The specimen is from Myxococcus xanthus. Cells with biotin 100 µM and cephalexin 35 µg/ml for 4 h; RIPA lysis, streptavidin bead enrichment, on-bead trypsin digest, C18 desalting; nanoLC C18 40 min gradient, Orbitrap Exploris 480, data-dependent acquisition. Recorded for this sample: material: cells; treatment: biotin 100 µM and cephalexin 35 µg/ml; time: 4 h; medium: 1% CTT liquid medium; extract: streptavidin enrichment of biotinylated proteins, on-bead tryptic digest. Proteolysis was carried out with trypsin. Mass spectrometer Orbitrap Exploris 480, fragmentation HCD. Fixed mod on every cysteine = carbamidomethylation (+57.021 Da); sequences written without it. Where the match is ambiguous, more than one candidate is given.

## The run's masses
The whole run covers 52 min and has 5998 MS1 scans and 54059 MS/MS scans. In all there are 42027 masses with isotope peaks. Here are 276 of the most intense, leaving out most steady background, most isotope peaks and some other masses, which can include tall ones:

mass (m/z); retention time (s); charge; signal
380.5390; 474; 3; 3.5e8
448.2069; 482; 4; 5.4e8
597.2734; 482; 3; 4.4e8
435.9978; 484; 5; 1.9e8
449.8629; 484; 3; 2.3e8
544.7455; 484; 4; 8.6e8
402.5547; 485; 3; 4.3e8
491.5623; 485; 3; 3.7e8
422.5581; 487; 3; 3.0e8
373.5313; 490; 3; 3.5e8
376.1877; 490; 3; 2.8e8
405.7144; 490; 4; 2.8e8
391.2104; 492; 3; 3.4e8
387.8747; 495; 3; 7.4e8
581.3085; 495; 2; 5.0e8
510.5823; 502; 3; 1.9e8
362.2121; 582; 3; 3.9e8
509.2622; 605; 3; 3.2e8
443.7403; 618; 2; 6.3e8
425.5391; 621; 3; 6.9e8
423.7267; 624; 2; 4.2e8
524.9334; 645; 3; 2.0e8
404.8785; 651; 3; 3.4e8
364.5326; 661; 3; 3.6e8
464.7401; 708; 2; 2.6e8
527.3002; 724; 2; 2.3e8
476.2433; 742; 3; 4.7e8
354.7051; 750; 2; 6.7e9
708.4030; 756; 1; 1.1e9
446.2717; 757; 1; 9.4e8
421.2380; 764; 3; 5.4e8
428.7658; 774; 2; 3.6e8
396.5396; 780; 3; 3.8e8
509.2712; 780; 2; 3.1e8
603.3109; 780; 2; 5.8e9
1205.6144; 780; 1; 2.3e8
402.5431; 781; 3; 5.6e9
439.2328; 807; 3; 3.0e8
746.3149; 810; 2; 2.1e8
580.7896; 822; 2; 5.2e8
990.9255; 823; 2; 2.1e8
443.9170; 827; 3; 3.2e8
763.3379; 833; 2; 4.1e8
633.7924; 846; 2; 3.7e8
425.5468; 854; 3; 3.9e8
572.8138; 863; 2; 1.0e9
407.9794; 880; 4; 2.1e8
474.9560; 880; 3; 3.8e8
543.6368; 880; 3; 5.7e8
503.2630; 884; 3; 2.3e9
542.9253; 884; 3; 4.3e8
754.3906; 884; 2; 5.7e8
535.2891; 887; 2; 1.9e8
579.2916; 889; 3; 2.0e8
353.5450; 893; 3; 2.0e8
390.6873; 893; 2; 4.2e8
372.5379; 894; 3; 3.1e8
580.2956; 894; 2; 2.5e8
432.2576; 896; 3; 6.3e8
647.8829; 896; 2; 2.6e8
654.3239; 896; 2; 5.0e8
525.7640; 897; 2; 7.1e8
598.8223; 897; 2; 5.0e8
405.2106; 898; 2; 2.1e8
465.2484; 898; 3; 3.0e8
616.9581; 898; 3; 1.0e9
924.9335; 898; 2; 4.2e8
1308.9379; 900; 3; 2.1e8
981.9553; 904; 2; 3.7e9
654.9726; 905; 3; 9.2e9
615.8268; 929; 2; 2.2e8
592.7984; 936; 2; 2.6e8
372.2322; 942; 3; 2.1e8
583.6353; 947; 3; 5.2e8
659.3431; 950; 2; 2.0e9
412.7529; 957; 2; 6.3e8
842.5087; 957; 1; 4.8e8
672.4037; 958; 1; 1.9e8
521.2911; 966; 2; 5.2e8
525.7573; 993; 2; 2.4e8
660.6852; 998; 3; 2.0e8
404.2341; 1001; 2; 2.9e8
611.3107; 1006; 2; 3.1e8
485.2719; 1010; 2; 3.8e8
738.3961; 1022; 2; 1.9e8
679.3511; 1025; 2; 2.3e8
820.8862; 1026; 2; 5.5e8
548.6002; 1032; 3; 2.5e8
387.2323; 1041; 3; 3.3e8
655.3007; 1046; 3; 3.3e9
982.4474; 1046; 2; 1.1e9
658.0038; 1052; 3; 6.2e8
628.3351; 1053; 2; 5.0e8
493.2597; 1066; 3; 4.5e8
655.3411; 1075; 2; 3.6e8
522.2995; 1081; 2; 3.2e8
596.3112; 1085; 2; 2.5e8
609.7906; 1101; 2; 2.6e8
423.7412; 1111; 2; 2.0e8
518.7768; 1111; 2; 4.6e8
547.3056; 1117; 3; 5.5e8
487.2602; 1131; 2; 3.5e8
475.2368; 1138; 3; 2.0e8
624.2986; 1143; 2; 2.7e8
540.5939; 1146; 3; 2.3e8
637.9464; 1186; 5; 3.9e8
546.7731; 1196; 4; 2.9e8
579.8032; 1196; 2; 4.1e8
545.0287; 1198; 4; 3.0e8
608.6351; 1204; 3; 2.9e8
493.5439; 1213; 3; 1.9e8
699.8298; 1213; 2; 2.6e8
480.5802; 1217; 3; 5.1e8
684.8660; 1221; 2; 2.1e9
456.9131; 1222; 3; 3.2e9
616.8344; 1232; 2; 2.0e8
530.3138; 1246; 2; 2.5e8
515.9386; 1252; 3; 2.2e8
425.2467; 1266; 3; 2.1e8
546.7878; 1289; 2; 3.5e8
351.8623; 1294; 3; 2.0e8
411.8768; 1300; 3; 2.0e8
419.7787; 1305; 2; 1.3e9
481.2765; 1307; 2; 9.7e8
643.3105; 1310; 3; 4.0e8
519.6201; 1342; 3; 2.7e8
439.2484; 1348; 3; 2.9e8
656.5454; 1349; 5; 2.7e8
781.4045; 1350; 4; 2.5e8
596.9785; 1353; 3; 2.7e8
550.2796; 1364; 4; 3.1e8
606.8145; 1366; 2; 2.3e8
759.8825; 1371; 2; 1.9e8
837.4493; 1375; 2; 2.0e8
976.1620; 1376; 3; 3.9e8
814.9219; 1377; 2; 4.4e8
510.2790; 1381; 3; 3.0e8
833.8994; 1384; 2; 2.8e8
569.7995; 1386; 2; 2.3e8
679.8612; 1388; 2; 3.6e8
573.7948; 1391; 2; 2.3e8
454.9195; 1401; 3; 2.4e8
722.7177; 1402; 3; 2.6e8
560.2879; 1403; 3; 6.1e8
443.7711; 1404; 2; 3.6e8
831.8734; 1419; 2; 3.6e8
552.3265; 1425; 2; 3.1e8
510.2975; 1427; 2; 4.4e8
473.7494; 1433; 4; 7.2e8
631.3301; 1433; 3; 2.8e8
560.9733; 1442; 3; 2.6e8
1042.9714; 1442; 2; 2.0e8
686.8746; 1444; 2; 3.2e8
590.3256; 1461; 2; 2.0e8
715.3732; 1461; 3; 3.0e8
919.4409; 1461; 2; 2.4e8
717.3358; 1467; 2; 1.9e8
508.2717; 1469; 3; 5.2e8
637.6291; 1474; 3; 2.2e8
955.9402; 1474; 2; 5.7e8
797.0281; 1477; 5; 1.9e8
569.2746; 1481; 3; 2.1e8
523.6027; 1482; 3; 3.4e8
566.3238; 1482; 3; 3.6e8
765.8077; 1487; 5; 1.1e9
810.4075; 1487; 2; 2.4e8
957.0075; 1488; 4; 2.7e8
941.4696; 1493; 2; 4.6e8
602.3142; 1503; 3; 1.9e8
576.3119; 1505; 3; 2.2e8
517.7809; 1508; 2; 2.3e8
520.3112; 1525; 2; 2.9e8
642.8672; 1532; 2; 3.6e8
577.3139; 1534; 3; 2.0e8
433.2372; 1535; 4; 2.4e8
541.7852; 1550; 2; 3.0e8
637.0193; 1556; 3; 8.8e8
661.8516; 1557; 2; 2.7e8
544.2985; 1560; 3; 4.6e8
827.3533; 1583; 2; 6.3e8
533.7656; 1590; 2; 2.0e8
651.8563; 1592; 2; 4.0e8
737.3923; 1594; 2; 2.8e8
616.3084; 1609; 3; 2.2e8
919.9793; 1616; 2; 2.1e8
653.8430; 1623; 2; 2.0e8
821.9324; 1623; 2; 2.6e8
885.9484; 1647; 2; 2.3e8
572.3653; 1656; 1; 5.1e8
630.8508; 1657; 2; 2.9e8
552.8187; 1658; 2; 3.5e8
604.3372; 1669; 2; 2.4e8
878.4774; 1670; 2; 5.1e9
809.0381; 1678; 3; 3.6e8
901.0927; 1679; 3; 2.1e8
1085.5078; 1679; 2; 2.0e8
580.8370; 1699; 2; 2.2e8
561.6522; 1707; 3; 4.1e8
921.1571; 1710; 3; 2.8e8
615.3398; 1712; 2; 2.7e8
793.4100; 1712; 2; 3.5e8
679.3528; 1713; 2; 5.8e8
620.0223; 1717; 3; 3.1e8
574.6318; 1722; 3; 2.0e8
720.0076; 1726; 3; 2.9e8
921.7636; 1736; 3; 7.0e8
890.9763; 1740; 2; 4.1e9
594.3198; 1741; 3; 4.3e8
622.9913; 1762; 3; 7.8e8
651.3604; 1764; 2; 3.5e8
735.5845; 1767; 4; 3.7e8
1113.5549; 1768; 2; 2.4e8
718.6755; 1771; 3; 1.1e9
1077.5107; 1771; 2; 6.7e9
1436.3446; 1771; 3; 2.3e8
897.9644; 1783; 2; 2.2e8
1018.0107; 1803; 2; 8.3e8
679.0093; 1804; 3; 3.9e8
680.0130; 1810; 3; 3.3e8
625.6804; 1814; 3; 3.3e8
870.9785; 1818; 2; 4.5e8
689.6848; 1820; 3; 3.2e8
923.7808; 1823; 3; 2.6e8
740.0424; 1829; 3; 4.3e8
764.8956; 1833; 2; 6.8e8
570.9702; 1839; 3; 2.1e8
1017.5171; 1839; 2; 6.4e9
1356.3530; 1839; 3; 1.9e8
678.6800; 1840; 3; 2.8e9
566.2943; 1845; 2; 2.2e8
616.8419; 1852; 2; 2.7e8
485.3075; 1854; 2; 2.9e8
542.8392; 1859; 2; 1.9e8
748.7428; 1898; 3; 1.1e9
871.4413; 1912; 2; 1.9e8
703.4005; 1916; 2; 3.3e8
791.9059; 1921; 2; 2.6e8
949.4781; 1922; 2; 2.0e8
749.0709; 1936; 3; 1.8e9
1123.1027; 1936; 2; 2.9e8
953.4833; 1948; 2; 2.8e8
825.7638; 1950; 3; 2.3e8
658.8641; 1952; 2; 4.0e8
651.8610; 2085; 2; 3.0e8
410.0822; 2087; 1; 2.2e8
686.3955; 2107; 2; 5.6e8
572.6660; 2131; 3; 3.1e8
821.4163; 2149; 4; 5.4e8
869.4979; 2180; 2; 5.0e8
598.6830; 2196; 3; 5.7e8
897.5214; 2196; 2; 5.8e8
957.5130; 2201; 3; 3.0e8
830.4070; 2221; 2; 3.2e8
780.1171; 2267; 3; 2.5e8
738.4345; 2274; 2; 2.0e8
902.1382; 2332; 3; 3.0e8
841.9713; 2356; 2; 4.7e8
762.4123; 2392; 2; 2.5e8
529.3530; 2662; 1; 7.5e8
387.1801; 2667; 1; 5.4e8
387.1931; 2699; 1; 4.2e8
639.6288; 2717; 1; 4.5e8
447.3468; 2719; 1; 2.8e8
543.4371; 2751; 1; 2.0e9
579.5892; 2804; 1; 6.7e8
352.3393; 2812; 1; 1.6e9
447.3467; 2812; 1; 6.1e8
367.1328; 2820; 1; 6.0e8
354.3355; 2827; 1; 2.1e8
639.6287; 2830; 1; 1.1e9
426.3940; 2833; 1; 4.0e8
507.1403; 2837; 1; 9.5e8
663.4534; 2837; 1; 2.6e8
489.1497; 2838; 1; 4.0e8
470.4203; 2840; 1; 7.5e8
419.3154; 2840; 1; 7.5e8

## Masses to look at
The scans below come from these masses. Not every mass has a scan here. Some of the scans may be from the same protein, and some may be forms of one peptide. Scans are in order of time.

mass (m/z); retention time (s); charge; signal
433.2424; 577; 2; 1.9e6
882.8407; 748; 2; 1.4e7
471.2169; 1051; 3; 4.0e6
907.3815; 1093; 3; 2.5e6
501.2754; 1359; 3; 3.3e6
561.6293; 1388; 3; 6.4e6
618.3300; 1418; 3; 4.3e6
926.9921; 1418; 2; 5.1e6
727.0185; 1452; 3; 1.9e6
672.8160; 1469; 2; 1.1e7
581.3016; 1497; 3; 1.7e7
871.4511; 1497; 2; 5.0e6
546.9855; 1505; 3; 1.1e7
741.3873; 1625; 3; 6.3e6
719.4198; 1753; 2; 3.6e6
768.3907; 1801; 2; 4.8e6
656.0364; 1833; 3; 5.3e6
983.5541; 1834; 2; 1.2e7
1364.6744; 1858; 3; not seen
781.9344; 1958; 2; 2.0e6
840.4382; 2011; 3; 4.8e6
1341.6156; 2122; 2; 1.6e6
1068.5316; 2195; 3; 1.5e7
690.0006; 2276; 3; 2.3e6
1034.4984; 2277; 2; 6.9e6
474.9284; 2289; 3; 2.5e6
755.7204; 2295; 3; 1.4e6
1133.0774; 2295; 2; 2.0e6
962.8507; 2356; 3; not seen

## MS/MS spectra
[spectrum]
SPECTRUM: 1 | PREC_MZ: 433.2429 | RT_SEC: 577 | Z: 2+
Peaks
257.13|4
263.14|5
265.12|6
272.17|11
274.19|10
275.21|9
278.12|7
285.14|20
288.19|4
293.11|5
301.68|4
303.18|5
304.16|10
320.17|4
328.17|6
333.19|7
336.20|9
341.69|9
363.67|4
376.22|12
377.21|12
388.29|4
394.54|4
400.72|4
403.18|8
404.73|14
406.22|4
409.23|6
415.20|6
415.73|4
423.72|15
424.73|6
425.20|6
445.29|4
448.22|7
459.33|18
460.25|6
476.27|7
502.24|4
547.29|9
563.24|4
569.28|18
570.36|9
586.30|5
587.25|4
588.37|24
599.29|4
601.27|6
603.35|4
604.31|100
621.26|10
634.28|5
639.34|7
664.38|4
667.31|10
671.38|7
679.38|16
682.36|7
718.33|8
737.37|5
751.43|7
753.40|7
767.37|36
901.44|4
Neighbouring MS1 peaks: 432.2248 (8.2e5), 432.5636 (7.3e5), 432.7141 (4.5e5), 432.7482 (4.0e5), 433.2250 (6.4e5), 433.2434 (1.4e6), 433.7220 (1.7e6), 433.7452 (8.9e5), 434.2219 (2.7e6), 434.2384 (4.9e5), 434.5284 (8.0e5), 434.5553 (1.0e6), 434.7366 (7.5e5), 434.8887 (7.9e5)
Ions assigned: 275.21 y2 +KK, 388.29 y3 +L, 459.33 y4 +A, 588.37 y5 +E, 751.43 y6 +Y, 376.22 y6^2, 404.73 y7^2 +G, 278.12 b3 +GGY, 570.36 y5-H2O, 424.73 prec-NH3^2
Peptide: GGYEALKK
Confidence: 99%
Probable co-eluting peptide: VYGSGEVR (2+), giving 263.14 b2, 274.19 y2, 460.25 y4, 547.29 y5, 604.31 y6, 767.37 y7

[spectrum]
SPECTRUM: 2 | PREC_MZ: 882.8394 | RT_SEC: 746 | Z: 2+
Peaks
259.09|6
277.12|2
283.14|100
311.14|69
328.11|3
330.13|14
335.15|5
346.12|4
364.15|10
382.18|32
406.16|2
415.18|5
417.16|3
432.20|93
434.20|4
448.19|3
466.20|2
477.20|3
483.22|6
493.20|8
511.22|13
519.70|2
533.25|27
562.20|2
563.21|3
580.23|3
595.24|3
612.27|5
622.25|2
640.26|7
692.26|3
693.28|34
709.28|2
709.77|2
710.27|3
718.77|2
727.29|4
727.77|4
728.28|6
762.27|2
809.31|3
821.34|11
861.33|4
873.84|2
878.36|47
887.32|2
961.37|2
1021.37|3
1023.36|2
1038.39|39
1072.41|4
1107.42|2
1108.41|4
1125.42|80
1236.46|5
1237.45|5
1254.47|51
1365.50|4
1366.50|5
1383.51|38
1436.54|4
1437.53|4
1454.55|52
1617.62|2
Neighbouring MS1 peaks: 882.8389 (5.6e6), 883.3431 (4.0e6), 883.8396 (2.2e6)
Ions assigned: 335.15 y2 +CR, 432.20 y3 +P, 533.25 y4 +T, 693.28 y5 +C, 821.34 y6 +Q, 878.36 y7 +G, 1038.39 y8 +C, 519.70 y8^2, 1125.42 y9 +S, 563.21 y9^2, 1254.47 y10 +E, 1383.51 y11 +E, 692.26 y11^2, 1454.55 y12 +A, 727.77 y12^2, 1617.62 y13 +Y, 809.31 y13^2, 311.14 b2 +FY, 382.18 b3 +A, 511.22 b4 +E, 640.26 b5 +E, 727.29 b6 +S, 887.32 b7 +C, 1072.41 b9 +GQ, 415.18 y3-NH3, 861.33 y7-NH3, 1021.37 y8-NH3, 1107.42 y9-H2O, 1236.46 y10-H2O, 1237.45 y10-NH3, 1365.50 y11-H2O, 1436.54 y12-H2O, 718.77 y12-H2O^2, 622.25 b5-H2O, 709.28 b6-H2O, 283.14 a2, 483.22 a4, 612.27 a5, 873.84 prec-H2O^2, 259.09 EE internal, 330.13 AEE internal, 346.12 CGQ internal, 364.15 YAE internal, 417.16 AEES internal, 493.20 YAEE internal, 1366.50 y11-H2O iso1, 1437.53 y12-H2O iso1
Peptide: FYAEESCGQCTPCR
Confidence: 99%

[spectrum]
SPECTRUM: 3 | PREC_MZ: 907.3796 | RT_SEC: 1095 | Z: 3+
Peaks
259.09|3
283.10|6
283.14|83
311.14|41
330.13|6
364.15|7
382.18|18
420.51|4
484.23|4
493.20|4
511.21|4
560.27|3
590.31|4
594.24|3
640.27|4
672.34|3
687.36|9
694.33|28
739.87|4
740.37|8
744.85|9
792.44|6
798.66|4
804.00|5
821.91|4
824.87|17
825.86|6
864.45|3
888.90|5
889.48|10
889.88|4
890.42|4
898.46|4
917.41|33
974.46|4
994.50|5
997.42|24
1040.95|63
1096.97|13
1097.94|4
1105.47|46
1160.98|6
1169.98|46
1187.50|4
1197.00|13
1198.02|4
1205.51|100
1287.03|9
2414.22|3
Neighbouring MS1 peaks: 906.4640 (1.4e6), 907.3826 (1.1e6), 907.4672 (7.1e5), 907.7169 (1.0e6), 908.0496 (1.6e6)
Against scan 2, the neutral mass is about 955.45 Da heavier. Recurring here: that scan's b2, b3, b4 and b5. Moved by the same mass, divided by the ion's charge: scan 2's y8^2 to 997.42 (y16^2 here), y9^2 to 1040.95 (y17^2 here), y11^2 to 1169.98 (y19^2 here), y12^2 to 1205.51 (y20^2 here), y13^2 to 1287.03 (y21^2 here).
Ions assigned: 590.31 y4, 687.36 y5 +P, 974.46 y8 +EGT, 694.33 y11^2 +PCR, 744.85 y12^2 +T, 824.87 y13^2 +C, 888.90 y14^2 +Q, 917.41 y15^2 +G, 997.42 y16^2 +C, 1040.95 y17^2 +S, 1105.47 y18^2 +E, 1169.98 y19^2 +E, 1205.51 y20^2 +A, 1287.03 y21^2 +Y, 311.14 b2 +FY, 382.18 b3 +A, 511.21 b4 +E, 640.27 b5 +E, 1096.97 y18-NH3^2, 1160.98 y19-H2O^2, 1197.00 y20-NH3^2, 283.14 a2, 259.09 EE internal, 330.13 AEE internal, 364.15 YAE internal
Peptide: FYAEESCGQCTPCREGTPWQTR
Confidence: 99%

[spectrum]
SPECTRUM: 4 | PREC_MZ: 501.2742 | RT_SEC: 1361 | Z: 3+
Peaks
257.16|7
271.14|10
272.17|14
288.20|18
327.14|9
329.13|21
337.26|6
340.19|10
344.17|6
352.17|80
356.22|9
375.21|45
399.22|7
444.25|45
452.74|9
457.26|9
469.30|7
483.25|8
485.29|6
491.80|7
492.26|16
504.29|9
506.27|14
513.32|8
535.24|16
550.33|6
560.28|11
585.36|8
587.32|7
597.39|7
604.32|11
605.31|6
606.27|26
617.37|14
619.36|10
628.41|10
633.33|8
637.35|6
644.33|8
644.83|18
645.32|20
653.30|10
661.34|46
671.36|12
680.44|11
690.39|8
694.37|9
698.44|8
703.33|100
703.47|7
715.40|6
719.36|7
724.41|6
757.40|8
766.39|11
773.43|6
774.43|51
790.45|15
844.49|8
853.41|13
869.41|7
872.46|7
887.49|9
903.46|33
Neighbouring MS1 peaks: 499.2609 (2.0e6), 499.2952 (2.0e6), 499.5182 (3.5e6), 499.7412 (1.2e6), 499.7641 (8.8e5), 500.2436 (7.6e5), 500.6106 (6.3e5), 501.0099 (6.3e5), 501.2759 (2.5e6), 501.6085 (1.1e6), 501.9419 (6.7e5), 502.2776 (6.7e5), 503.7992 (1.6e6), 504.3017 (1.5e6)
Ions assigned: 375.21 y3 +PMK, 535.24 y4 +C, 606.27 y5 +A, 703.33 y6 +P, 352.17 y6^2, 597.39 b5, 698.44 b6 +T, 337.26 b3-H2O, 680.44 b6-H2O, 604.32 b11-NH3^2, 329.13 PAC internal, 356.22 IEL internal
Peptide: LKIELTTPACPMK
Confidence: 99%

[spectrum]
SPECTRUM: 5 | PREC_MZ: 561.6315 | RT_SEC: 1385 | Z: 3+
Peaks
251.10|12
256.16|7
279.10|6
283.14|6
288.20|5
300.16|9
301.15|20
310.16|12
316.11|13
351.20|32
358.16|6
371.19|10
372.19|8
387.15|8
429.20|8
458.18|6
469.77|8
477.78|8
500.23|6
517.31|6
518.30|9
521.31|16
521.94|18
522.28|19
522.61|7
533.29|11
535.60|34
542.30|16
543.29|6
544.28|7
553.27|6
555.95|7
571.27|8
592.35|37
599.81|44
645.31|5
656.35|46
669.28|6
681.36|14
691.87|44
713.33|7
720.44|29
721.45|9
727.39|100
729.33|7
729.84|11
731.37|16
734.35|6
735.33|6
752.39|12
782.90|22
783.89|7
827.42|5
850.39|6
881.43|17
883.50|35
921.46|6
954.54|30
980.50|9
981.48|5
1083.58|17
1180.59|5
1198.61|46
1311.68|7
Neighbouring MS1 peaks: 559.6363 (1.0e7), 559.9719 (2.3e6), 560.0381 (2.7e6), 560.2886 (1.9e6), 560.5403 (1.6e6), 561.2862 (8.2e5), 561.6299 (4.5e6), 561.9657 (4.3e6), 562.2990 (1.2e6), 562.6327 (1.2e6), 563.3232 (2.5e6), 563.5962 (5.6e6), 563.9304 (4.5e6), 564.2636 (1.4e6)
Ions assigned: 351.20 y3 +FGK, 521.31 y5 +GI, 592.35 y6 +A, 720.44 y7 +K, 883.50 y8 +Y, 954.54 y9 +A, 477.78 y9^2, 1083.58 y10 +E, 542.30 y10^2, 1198.61 y11 +D, 599.81 y11^2, 656.35 y12^2 +I, 691.87 y13^2 +A, 727.39 y14^2 +A, 301.15 b3 +TQA, 372.19 b4 +A, 533.29 y10-H2O^2, 782.90 y15-NH3^2, 283.14 b3-H2O, 731.37 b14-H2O^2, 555.95 prec-NH3^3, 256.16 AAI internal, 300.16 AID internal, 316.11 DEA internal, 371.19 AAID internal, 429.20 AIDE internal
Peptide: TQAAIDEAYKAGIFGK
Confidence: 99%

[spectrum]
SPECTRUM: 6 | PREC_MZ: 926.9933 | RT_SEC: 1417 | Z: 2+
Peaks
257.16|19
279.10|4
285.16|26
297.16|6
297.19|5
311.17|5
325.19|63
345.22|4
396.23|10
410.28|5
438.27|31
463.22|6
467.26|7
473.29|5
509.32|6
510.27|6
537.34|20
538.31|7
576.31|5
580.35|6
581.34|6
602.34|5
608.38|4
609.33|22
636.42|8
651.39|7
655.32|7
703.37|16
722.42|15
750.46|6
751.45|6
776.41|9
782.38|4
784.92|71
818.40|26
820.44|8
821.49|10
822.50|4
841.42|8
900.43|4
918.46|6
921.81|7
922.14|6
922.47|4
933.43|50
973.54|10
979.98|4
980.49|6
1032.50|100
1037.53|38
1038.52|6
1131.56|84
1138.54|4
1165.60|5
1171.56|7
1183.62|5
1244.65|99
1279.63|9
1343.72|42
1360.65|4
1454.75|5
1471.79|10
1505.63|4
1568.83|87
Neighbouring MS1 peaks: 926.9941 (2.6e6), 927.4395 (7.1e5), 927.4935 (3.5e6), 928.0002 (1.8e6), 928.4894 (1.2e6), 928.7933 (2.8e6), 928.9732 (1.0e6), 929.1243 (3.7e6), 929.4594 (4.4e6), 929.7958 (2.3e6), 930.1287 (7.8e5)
Ions assigned: 345.22 y3 +VAR, 473.29 y4 +Q, 703.37 y6 +TE, 818.40 y7 +D, 933.43 y8 +D, 1032.50 y9 +V, 1131.56 y10 +V, 1244.65 y11 +L, 1343.72 y12 +V, 1471.79 y13 +Q, 1568.83 y14 +P, 784.92 y14^2, 820.44 y15^2 +A, 285.16 b4, 510.27 b6 +PQ, 609.33 b7 +V, 722.42 b8 +L, 821.49 b9 +V, 1454.75 y13-NH3, 776.41 y14-NH3^2, 257.16 a4, 581.34 a7, 918.46 prec-NH3^2, 297.16 APQ internal, 311.17 AAAP internal, 325.19 PQV internal, 396.23 APQV internal, 438.27 PQVL internal, 537.34 PQVLV internal
Peptide: AAAAPQVLVVDDTEQVAR
Confidence: 99%

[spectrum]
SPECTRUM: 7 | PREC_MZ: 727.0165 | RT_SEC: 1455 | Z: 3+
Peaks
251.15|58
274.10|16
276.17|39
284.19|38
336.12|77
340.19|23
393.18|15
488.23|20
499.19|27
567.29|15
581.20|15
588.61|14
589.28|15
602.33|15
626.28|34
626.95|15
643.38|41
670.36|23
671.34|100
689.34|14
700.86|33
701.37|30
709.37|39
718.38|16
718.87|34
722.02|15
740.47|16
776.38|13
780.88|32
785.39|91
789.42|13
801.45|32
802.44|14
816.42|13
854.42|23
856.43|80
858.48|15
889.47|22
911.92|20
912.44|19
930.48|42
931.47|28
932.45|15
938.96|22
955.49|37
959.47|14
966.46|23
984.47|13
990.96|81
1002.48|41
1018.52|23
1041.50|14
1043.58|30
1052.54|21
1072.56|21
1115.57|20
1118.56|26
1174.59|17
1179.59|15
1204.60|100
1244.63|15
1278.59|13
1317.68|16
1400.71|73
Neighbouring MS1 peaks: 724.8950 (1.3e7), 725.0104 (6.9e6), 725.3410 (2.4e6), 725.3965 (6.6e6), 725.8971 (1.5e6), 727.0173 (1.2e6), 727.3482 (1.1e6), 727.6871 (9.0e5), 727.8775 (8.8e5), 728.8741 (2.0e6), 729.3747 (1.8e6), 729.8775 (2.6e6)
Ions assigned: 643.38 y6, 801.45 y8 +SA, 930.48 y9 +E, 1043.58 y10 +L, 1400.71 y13 +PEM, 700.86 y13^2, 780.88 y14^2 +C, 854.42 y15^2 +F, 911.92 y16^2 +D, 990.96 y18^2 +GT, 274.10 GTD internal
Peptide: VVGTDFCPEMLESAPAKAEK
Confidence: 99%

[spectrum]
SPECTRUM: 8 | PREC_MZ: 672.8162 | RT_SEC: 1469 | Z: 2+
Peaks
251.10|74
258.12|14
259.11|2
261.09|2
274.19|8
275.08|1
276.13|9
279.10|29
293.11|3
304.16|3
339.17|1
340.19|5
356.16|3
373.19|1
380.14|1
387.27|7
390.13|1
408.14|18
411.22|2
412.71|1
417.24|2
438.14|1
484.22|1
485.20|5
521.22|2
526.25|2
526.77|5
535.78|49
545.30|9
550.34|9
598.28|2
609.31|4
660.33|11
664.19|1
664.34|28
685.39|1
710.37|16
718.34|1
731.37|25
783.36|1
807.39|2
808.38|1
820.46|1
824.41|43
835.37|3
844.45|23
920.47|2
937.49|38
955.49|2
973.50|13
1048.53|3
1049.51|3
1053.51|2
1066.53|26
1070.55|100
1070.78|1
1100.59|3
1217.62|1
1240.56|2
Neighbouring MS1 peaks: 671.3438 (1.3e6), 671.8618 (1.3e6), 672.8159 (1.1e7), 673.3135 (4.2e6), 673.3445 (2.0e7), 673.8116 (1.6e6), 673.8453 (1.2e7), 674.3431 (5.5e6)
Ions assigned: 274.19 y2 +VR, 387.27 y3 +L, 550.34 y4 +Y, 710.37 y5 +C, 824.41 y6 +N, 412.71 y6^2, 937.49 y7 +L, 1066.53 y8 +E, 279.10 b2 +DY, 408.14 b3 +E, 521.22 b4 +L, 807.39 y6-NH3, 920.47 y7-NH3, 1048.53 y8-H2O, 1049.51 y8-NH3, 261.09 b2-H2O, 390.13 b3-H2O, 251.10 a2, 380.14 a3, 275.08 NC internal, 293.11 YE internal, 438.14 NCY internal
Peptide: DYELNCYLVR
Confidence: 99%
Probable co-eluting peptide: QFPELADQLER (2+), giving 276.13 b2, 304.16 y2, 373.19 b3, 417.24 y3, 545.30 y4, 660.33 y5, 731.37 y6, 844.45 y7, 973.50 y8, 1070.55 y9, 1217.62 y10

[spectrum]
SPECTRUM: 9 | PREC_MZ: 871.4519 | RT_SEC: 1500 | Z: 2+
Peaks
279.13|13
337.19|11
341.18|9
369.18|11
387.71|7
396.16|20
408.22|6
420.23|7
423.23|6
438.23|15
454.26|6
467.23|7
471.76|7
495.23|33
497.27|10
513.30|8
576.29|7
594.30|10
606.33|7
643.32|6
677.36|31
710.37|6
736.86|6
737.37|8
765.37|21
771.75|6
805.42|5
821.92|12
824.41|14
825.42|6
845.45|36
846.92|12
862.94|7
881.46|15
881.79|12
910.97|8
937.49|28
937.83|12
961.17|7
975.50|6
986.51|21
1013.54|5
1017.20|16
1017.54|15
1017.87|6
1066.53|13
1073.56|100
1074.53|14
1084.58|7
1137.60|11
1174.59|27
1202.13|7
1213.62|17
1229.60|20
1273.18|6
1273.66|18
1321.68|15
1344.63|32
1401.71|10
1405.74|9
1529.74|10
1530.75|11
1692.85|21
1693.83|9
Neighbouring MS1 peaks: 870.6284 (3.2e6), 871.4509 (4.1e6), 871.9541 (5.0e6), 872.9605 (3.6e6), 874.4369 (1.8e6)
Compared with scan 8, this peptide measures about 397.27 Da heavier. Shared peaks include that scan's y5, y6, y7 and y8. Shifted by that mass: scan 8's b3 to 805.42 (b7 here).
Ions assigned: 710.37 y5, 824.41 y6 +N, 937.49 y7 +L, 1066.53 y8 +E, 1229.60 y9 +Y, 1344.63 y10 +D, 736.86 y11^2 +K, 1529.74 y12 +G, 765.37 y12^2, 821.92 y13^2 +L, 513.30 b5, 805.42 b7 +YE, 862.94 prec-NH3^2, 737.37 y11^2 iso1, 1530.75 y12 iso1
Peptide: VLGKDYELNCYLVR
Confidence: 99%

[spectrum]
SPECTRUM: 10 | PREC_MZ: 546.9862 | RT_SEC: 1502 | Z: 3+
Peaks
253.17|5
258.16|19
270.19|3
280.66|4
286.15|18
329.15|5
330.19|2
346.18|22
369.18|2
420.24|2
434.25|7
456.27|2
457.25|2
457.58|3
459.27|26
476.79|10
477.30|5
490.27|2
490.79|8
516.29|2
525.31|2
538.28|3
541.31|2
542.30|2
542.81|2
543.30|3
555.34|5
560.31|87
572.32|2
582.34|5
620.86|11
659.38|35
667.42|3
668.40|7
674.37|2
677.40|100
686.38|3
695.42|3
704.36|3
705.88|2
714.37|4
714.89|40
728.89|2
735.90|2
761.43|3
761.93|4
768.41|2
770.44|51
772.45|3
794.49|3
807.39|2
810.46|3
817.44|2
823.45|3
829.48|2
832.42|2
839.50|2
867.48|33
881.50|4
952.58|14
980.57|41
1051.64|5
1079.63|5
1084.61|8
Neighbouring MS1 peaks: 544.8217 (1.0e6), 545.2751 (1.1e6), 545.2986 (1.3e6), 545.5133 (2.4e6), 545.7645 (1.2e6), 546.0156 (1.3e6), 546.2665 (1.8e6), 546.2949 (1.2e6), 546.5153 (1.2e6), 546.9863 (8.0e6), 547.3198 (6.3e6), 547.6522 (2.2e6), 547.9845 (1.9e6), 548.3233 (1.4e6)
Ions assigned: 346.18 y3 +NGR, 459.27 y4 +I, 560.31 y5 +T, 280.66 y5^2, 659.38 y6 +V, 330.19 y6^2, 1084.61 y11, 542.81 y11^2, 620.86 y12^2 +R, 677.40 y13^2 +I, 770.44 y14^2 +W, 286.15 b2 +VW, 555.34 b4 +IR, 810.46 b7 +PGT, 867.48 b8 +G, 434.25 b8^2, 980.57 b9 +L, 490.79 b9^2, 1079.63 b10 +V, 329.15 y3-NH3, 542.30 y5-H2O, 668.40 y13-H2O^2, 761.43 y14-H2O^2, 761.93 y14-NH3^2, 582.34 b11-NH3^2, 258.16 a2, 952.58 a9, 1051.64 a10, 541.31 prec-NH3^3, 270.19 IR internal, 456.27 WIR internal
Peptide: VWIRPGTGLVTINGR
Confidence: 99%

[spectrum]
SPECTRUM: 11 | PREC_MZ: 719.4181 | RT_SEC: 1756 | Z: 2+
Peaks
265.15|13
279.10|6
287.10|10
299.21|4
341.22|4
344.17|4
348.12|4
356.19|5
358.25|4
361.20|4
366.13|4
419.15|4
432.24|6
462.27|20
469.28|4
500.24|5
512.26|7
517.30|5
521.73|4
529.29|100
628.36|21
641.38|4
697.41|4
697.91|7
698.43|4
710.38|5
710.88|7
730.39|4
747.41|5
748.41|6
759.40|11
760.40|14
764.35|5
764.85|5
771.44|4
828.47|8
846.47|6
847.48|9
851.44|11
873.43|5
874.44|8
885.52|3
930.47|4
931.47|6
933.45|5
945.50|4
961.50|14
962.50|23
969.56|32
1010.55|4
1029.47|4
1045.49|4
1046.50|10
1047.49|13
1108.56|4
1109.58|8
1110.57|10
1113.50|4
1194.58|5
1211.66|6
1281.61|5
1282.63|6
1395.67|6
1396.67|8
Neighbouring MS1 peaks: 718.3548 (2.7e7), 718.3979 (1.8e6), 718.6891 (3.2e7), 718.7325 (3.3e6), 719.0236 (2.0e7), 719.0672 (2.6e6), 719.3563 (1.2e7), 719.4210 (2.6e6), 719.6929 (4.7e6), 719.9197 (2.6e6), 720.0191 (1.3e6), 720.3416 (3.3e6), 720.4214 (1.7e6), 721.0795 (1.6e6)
Ions assigned: 517.30 y4, 969.56 y8, 1211.66 y10 +NQ, 341.22 b3 +ILN, 469.28 b4 +Q
Peptide: ILNQPLEILEQK
Confidence: 45%

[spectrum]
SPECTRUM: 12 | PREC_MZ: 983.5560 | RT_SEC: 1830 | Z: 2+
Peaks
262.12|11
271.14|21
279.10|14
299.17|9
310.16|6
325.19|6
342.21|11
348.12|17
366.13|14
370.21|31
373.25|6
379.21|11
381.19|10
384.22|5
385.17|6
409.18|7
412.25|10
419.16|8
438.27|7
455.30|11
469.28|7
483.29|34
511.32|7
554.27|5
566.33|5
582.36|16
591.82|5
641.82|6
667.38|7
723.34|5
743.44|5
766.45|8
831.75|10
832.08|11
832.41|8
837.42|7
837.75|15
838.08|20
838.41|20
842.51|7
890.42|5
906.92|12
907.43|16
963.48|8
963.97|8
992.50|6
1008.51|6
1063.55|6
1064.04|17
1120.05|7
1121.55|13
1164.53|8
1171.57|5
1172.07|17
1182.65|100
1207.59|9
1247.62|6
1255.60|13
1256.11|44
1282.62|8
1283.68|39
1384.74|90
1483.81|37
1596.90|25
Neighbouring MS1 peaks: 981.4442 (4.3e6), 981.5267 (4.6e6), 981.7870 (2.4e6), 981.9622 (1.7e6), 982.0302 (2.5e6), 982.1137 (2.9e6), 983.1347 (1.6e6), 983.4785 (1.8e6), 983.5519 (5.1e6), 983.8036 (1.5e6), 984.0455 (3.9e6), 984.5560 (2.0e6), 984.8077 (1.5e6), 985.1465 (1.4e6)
Ions assigned: 373.25 y3 +VVR, 743.44 y7, 842.51 y8 +V, 1182.65 y11 +PQD, 591.82 y11^2, 1283.68 y12 +T, 1384.74 y13 +T, 1483.81 y14 +V, 1596.90 y15 +L, 271.14 b4, 370.21 b5 +V, 483.29 b6 +L, 582.36 b7 +V, 766.45 b9-H2O, 342.21 a5, 455.30 a6, 299.17 AGAV internal
Peptide: AAGAVLVTTPQDVALADVVR
Confidence: 90%

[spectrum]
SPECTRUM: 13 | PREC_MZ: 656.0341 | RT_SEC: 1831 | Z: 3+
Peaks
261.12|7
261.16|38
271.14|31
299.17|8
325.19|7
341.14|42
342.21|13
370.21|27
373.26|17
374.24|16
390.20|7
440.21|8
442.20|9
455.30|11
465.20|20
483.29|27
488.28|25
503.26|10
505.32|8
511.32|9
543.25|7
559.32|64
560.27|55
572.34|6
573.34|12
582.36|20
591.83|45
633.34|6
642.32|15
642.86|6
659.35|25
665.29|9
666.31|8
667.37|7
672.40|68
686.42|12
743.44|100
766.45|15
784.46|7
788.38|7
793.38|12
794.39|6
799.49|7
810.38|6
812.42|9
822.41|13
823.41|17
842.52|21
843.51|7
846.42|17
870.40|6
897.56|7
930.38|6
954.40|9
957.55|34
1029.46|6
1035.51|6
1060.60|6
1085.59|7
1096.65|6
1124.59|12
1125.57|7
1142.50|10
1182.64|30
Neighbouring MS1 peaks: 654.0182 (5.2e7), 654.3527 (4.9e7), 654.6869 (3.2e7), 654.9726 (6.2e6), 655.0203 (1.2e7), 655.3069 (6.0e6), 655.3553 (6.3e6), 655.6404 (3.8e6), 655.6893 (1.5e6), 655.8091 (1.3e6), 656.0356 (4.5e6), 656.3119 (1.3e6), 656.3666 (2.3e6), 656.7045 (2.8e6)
Same neutral mass as scan 12, at another charge and at about the same time. Recurring here: that scan's b5, b6, b7, y3, y7, y8, y11 and y11^2.
Ions assigned: 373.26 y3 +VVR, 488.28 y4 +D, 559.32 y5 +A, 672.40 y6 +L, 743.44 y7 +A, 842.52 y8 +V, 957.55 y9 +D, 1085.59 y10 +Q, 1182.64 y11 +P, 591.83 y11^2, 271.14 b4, 370.21 b5 +V, 483.29 b6 +L, 582.36 b7 +V, 784.46 b9 +TT, 1124.59 b12 +PQD, 633.34 y12-H2O^2, 766.45 b9-H2O, 342.21 a5, 299.17 AGAV internal, 341.14 PQD internal, 440.21 PQDV internal, 442.20 TPQD internal
Peptide: AAGAVLVTTPQDVALADVVR
Confidence: 99%

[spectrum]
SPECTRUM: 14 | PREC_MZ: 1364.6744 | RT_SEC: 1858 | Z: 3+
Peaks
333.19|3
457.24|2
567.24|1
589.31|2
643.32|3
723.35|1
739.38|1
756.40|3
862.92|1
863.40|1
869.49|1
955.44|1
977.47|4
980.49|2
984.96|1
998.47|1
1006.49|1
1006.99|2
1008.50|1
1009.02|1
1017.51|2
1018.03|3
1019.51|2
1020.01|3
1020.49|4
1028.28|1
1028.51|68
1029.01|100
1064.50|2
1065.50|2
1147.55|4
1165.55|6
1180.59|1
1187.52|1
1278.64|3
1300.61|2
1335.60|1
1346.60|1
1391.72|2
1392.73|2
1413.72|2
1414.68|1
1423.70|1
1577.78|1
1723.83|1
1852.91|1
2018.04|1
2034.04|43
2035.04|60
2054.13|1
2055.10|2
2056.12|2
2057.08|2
Ions assigned: no ion series assigned
Peptide: no peptide assigned

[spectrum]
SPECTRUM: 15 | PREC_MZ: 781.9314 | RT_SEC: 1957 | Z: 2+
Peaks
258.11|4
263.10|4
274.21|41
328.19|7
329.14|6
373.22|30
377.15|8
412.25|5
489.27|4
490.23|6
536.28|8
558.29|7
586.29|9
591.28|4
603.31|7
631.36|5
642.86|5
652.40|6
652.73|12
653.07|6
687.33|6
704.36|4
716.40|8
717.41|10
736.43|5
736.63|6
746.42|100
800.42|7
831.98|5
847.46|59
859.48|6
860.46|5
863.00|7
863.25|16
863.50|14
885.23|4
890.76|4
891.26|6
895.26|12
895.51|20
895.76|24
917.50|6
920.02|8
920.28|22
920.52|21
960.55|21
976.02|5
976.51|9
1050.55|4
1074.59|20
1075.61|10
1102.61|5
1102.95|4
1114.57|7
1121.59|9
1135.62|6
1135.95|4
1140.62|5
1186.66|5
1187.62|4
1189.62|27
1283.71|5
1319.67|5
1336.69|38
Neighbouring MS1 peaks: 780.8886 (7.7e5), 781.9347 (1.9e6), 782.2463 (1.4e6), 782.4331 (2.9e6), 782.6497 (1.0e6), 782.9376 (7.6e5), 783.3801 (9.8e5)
Ions assigned: 373.22 y3 +PTR, 536.28 y4 +Y, 746.42 y6 +PL, 847.46 y7 +T, 960.55 y8 +L, 1074.59 y9 +N, 1189.62 y10 +D, 1336.69 y11 +F, 489.27 b4, 603.31 b5 +N, 716.40 b6 +L, 631.36 y5-H2O, 1319.67 y11-NH3, 586.29 b5-NH3, 800.42 b7-NH3, 263.10 FD internal, 377.15 FDN internal, 490.23 LFDN internal
Peptide: ILFDNLTPLYPTR
Confidence: 99%

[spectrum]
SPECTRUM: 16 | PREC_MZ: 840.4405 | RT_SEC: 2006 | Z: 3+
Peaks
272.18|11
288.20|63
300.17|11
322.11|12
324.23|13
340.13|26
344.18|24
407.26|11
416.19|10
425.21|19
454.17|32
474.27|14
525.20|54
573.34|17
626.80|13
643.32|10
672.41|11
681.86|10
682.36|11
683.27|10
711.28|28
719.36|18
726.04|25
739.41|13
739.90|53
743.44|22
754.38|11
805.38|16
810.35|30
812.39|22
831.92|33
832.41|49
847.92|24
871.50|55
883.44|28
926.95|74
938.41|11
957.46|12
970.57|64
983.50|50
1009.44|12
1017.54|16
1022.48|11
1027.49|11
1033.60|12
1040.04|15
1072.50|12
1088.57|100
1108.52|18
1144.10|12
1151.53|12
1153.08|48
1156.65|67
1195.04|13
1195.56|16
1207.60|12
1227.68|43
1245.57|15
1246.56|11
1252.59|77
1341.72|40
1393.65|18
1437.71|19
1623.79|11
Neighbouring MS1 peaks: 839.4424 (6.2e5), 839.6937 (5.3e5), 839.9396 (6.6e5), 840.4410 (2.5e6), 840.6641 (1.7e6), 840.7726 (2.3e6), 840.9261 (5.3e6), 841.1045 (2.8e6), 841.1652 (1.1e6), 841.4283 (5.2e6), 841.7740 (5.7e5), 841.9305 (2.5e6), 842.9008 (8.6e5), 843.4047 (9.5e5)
Ions assigned: 425.21 y3 +SYR, 754.38 y6 +TLD, 1027.49 y8 +SW, 1252.59 y10 +PQ, 626.80 y10^2, 1437.71 y12 +GK, 719.36 y12^2, 1623.79 y13 +W, 812.39 y13^2, 847.92 y14^2 +A, 883.44 y15^2 +A, 926.95 y16^2 +S, 983.50 y17^2 +I, 1040.04 y18^2 +I, 1088.57 y19^2 +P, 726.04 y19^3, 1153.08 y20^2 +E, 344.18 b3 +TIE, 324.23 PII internal, 416.19 SAAW internal
Peptide: TIEPIISAAWGKPQSWTLDSYR
Confidence: 90%
Probable co-eluting peptide: SDHNAWVQAVVADLR (2+), giving 288.20 y2, 340.13 b3, 454.17 b4, 474.27 y4, 525.20 b5, 573.34 y5, 743.44 y7, 810.35 b7, 871.50 y8, 938.41 b8, 970.57 y9, 1009.44 b9, 1108.52 b10, 1156.65 y10, 1227.68 y11, 1341.72 y12, 1393.65 b13

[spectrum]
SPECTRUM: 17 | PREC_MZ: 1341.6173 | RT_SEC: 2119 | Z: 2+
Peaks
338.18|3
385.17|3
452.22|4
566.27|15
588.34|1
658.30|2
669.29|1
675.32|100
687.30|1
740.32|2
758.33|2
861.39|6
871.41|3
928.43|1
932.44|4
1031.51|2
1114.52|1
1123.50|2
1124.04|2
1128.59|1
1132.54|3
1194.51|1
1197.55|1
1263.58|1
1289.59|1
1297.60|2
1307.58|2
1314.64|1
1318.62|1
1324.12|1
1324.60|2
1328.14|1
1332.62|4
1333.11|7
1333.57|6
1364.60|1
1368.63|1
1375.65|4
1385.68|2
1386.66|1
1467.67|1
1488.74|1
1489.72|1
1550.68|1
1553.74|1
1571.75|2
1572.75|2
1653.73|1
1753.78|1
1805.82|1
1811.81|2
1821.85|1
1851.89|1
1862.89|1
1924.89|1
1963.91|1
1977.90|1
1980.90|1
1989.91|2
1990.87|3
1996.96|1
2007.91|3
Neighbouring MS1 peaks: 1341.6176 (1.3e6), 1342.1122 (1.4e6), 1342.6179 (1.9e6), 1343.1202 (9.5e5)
Ions assigned: no ion series assigned
Peptide: no confident match

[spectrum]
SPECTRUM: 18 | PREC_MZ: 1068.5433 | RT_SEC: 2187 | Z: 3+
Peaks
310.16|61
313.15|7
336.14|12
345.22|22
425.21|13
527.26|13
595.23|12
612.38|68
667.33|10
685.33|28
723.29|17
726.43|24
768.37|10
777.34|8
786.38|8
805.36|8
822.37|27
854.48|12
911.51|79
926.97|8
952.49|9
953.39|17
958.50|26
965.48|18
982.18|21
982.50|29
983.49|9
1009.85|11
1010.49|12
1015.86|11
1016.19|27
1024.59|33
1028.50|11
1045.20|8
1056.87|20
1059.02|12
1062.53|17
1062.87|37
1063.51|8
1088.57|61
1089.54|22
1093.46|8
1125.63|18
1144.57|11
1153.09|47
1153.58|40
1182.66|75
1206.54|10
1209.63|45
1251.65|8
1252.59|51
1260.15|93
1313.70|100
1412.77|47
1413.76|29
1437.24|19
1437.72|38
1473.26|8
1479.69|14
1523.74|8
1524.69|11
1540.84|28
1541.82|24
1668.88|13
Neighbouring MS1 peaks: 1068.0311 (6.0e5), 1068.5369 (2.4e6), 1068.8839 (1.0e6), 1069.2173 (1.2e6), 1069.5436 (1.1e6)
Ions assigned: 425.21 y3 +SYR, 1252.59 y10, 1437.72 y12 +GK, 926.97 y16^2, 983.49 y17^2 +I, 1088.57 y19^2 +PI, 1153.09 y20^2 +E, 1209.63 y21^2 +I, 1260.15 y22^2 +T, 1437.24 y23^2 +K[+226.0776], 1015.86 y25^3 +TA, 685.33 b5, 786.38 b6 +T, 1028.50 b8 +IE, 1144.57 y20-NH3^2, 1251.65 y22-NH3^2, 313.15 b4-H2O, 667.33 b5-H2O, 768.37 b6-H2O, 1010.49 b8-H2O, 1062.53 prec-H2O^3, 1062.87 prec-NH3^3, 527.26 TAK[+226.0776] internal, 1016.19 y25^3 iso1
Peptide: ASTAK[+226.0776]TIEPIISAAWGKPQSWTLDSYR
Confidence: 40%

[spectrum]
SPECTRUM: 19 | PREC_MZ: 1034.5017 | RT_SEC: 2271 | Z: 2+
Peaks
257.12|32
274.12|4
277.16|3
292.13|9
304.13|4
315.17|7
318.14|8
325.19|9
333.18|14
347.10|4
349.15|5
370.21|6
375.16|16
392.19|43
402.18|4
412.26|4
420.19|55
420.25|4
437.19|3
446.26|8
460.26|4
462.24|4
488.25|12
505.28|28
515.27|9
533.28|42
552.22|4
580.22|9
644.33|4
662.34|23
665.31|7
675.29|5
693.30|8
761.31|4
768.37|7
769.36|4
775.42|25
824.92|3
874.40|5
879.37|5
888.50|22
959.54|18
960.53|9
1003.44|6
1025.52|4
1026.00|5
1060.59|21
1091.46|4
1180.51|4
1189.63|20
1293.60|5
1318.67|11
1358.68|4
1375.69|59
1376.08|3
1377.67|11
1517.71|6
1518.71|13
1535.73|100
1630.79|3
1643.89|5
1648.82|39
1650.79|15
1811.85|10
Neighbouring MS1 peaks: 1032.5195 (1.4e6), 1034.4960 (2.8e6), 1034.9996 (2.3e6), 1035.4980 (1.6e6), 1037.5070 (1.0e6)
Ions assigned: 333.18 y3 +EGK, 446.26 y4 +L, 662.34 y6 +ES, 775.42 y7 +L, 888.50 y8 +L, 959.54 y9 +A, 1060.59 y10 +T, 1189.63 y11 +E, 1318.67 y12 +E, 1375.69 y13 +G, 768.37 y14^2 +C, 1648.82 y15 +I, 824.92 y15^2, 257.12 b4, 420.19 b5 +Y, 693.30 b7 +IC, 879.37 b9 +GE, 315.17 y3-H2O, 644.33 y6-H2O, 1358.68 y13-NH3, 1518.71 y14-NH3, 1630.79 y15-H2O, 402.18 b5-H2O, 515.27 b6-H2O, 675.29 b7-H2O, 1091.46 b11-H2O, 1517.71 b15-H2O, 392.19 a5, 665.31 a7, 274.12 IC internal, 277.16 YI internal, 292.13 GAY internal, 347.10 CGE internal, 437.19 YIC internal
Peptide: GAGAYICGEETALLESLEGK
Confidence: 99%

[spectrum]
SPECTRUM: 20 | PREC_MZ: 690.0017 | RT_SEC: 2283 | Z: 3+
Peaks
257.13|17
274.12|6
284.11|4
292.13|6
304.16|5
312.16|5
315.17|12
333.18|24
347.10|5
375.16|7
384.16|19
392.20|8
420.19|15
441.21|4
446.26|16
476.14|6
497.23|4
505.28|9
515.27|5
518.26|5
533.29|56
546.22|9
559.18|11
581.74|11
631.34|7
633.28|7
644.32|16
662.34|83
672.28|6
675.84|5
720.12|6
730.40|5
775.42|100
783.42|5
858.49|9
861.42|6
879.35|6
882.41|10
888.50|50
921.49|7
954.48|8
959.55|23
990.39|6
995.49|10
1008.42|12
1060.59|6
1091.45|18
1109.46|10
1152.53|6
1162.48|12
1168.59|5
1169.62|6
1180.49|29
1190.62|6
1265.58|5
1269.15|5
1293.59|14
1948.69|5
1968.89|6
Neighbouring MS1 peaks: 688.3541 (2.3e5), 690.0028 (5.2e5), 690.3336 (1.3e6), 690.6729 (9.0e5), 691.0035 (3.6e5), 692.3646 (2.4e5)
Same neutral mass as scan 19, in a different charge state and at about the same time. Shared peaks include that scan's b9, y3, y4, y6, y7, y8, y9 and y10.
Ions assigned: 333.18 y3 +EGK, 446.26 y4 +L, 533.29 y5 +S, 662.34 y6 +E, 775.42 y7 +L, 888.50 y8 +L, 959.55 y9 +A, 1060.59 y10 +T, 257.13 b4, 420.19 b5 +Y, 879.35 b9, 1008.42 b10 +E, 1109.46 b11 +T, 1180.49 b12 +A, 1293.59 b13 +L, 315.17 y3-H2O, 644.32 y6-H2O, 515.27 b6-H2O, 990.39 b10-H2O, 1091.45 b11-H2O, 1162.48 b12-H2O, 392.20 a5, 1265.58 a13, 274.12 IC internal, 292.13 GAY internal, 347.10 CGE internal, 476.14 CGEE internal
Peptide: GAGAYICGEETALLESLEGK
Confidence: 99%

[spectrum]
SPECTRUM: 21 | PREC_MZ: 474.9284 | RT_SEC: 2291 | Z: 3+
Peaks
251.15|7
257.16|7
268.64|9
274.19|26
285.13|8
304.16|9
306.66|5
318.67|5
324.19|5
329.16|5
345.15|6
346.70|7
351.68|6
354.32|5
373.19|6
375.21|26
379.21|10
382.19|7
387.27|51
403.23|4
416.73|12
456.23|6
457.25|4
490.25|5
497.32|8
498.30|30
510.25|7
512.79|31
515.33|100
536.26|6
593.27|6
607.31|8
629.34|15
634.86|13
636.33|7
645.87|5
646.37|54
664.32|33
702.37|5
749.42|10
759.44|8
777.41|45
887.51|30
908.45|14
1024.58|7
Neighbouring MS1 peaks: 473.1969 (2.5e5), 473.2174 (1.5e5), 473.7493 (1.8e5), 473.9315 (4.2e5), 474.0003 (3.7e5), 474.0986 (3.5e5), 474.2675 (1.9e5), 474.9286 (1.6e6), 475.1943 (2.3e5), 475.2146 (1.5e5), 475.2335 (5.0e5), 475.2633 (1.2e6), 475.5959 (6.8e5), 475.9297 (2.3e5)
Ions assigned: 274.19 y2 +VR, 387.27 y3 +L, 515.33 y4 +Q, 646.37 y5 +M, 887.51 y8 +GAL, 1024.58 y9 +H, 512.79 y9^2, 634.86 y11^2 +ML, 536.26 b5, 268.64 b5^2, 664.32 b7 +GA, 777.41 b8 +L, 908.45 b9 +M, 257.16 y2-NH3, 497.32 y4-H2O, 498.30 y4-NH3, 629.34 y5-NH3, 510.25 b10-NH3^2, 636.33 a7, 749.42 a8, 251.15 LH internal, 373.19 LMQ internal, 379.21 LHGA internal, 382.19 MLH internal
Peptide: GPMLHGALMQLVR
Confidence: 99%

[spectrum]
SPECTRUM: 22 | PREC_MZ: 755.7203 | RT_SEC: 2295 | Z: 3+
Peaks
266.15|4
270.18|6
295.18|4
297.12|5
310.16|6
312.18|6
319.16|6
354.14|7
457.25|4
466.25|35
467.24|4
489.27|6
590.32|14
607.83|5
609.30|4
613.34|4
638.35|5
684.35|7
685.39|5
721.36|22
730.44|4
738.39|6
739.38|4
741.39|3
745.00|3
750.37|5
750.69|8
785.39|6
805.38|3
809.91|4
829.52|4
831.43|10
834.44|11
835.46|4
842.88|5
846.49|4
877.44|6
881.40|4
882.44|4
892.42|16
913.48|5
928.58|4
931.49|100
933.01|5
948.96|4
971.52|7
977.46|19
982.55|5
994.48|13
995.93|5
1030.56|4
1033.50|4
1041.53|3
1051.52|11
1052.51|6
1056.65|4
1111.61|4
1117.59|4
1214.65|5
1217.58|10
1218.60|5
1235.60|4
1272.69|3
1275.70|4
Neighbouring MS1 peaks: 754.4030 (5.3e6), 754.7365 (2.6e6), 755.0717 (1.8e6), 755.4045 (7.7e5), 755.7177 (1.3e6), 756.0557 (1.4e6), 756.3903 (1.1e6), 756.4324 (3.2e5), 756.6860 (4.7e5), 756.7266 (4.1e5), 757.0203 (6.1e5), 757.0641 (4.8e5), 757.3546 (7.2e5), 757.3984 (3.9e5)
Ions assigned: 319.16 y3 +GDK, 489.27 y5 +GL, 590.32 y6 +T, 721.36 y7 +M, 834.44 y8 +L, 931.49 y9 +P, 466.25 y9^2, 1030.56 y10 +V, 1117.59 y11 +S, 1214.65 y12 +P, 607.83 y12^2, 270.18 b3 +VGL, 684.35 b7, 831.43 b8 +F, 994.48 b9 +Y, 1051.52 b10 +G, 1235.60 b12 +PS, 913.48 y9-H2O, 457.25 y9-H2O^2, 1033.50 b10-H2O, 1217.58 b12-H2O, 613.34 PLMTGL internal
Peptide: VGLLDADFYGPSVPLMTGLGDK
Confidence: 99%

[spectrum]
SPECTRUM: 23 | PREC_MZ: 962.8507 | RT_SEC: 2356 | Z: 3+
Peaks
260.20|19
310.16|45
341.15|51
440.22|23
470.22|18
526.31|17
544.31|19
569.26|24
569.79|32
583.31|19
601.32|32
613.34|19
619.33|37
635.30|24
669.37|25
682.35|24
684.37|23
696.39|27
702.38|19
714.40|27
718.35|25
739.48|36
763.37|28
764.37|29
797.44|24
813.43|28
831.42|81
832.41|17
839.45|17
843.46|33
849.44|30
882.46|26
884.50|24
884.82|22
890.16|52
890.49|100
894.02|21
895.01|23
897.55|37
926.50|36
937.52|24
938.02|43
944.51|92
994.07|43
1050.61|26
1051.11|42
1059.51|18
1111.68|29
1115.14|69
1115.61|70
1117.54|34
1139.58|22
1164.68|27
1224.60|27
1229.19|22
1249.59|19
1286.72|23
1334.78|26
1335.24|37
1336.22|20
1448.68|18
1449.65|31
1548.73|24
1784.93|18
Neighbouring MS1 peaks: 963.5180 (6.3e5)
Ions assigned: no ion series assigned
Peptide: not identified

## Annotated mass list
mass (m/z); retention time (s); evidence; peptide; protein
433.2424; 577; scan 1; GGYEALKK; NADH-quinone oxidoreductase subunit F (Q1DDC8)
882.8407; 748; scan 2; FYAEESCGQCTPCR; NADH-quinone oxidoreductase subunit F (Q1DDC8)
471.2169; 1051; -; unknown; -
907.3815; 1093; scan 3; FYAEESCGQCTPCREGTPWQTR; NADH-quinone oxidoreductase subunit F (Q1DDC8)
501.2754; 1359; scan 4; LKIELTTPACPMK; apbC
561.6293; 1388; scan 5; TQAAIDEAYKAGIFGK; NADH-quinone oxidoreductase subunit F (Q1DDC8)
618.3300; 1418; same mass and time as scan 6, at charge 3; AAAAPQVLVVDDTEQVAR; redD
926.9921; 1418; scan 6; AAAAPQVLVVDDTEQVAR; redD
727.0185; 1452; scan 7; VVGTDFCPEMLESAPAKAEK; menG
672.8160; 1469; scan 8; DYELNCYLVR; NADH-quinone oxidoreductase subunit F (Q1DDC8)
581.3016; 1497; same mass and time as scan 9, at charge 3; VLGKDYELNCYLVR; NADH-quinone oxidoreductase subunit F (Q1DDC8)
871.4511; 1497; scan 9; VLGKDYELNCYLVR; NADH-quinone oxidoreductase subunit F (Q1DDC8)
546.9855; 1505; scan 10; VWIRPGTGLVTINGR; rpsI
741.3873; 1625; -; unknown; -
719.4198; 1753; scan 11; ILNQPLEILEQK (only a guess); rpsI, if the peptide is right
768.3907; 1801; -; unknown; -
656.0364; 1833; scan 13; AAGAVLVTTPQDVALADVVR; apbC
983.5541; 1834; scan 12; AAGAVLVTTPQDVALADVVR; apbC
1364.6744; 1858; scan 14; unknown; -
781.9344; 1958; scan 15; ILFDNLTPLYPTR; rho
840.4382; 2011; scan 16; TIEPIISAAWGKPQSWTLDSYR; NADH-quinone oxidoreductase subunit F (Q1DDC8)
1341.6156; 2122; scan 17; unknown; -
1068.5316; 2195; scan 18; ASTAK[+226.0776]TIEPIISAAWGKPQSWTLDSYR (only a guess); NADH-quinone oxidoreductase subunit F (Q1DDC8), if the peptide is right
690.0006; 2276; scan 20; GAGAYICGEETALLESLEGK; NADH-quinone oxidoreductase subunit F (Q1DDC8)
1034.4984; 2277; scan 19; GAGAYICGEETALLESLEGK; NADH-quinone oxidoreductase subunit F (Q1DDC8)
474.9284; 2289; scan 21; GPMLHGALMQLVR; apbC
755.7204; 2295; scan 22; VGLLDADFYGPSVPLMTGLGDK; apbC
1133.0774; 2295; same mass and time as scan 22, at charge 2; VGLLDADFYGPSVPLMTGLGDK; apbC
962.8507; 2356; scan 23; unknown; -

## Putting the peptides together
- Scans 1, 2, 3, 5, 8, 9, 16, 19 and 20: 8 peptides of NADH-quinone oxidoreductase subunit F (MXAN_1085, Q1DDC8). These scans cover residues 7-28, 31-38, 139-154, 156-189 and 343-364 of its 446 residues. Scan 18 may belong here too.
- Scans 4, 12, 13, 21 and 22: 4 peptides of Iron-sulfur cluster carrier protein (apbC, A0A4Y6CAK1). These scans cover residues 42-54, 131-152, 189-201 and 232-251 of its 361 residues.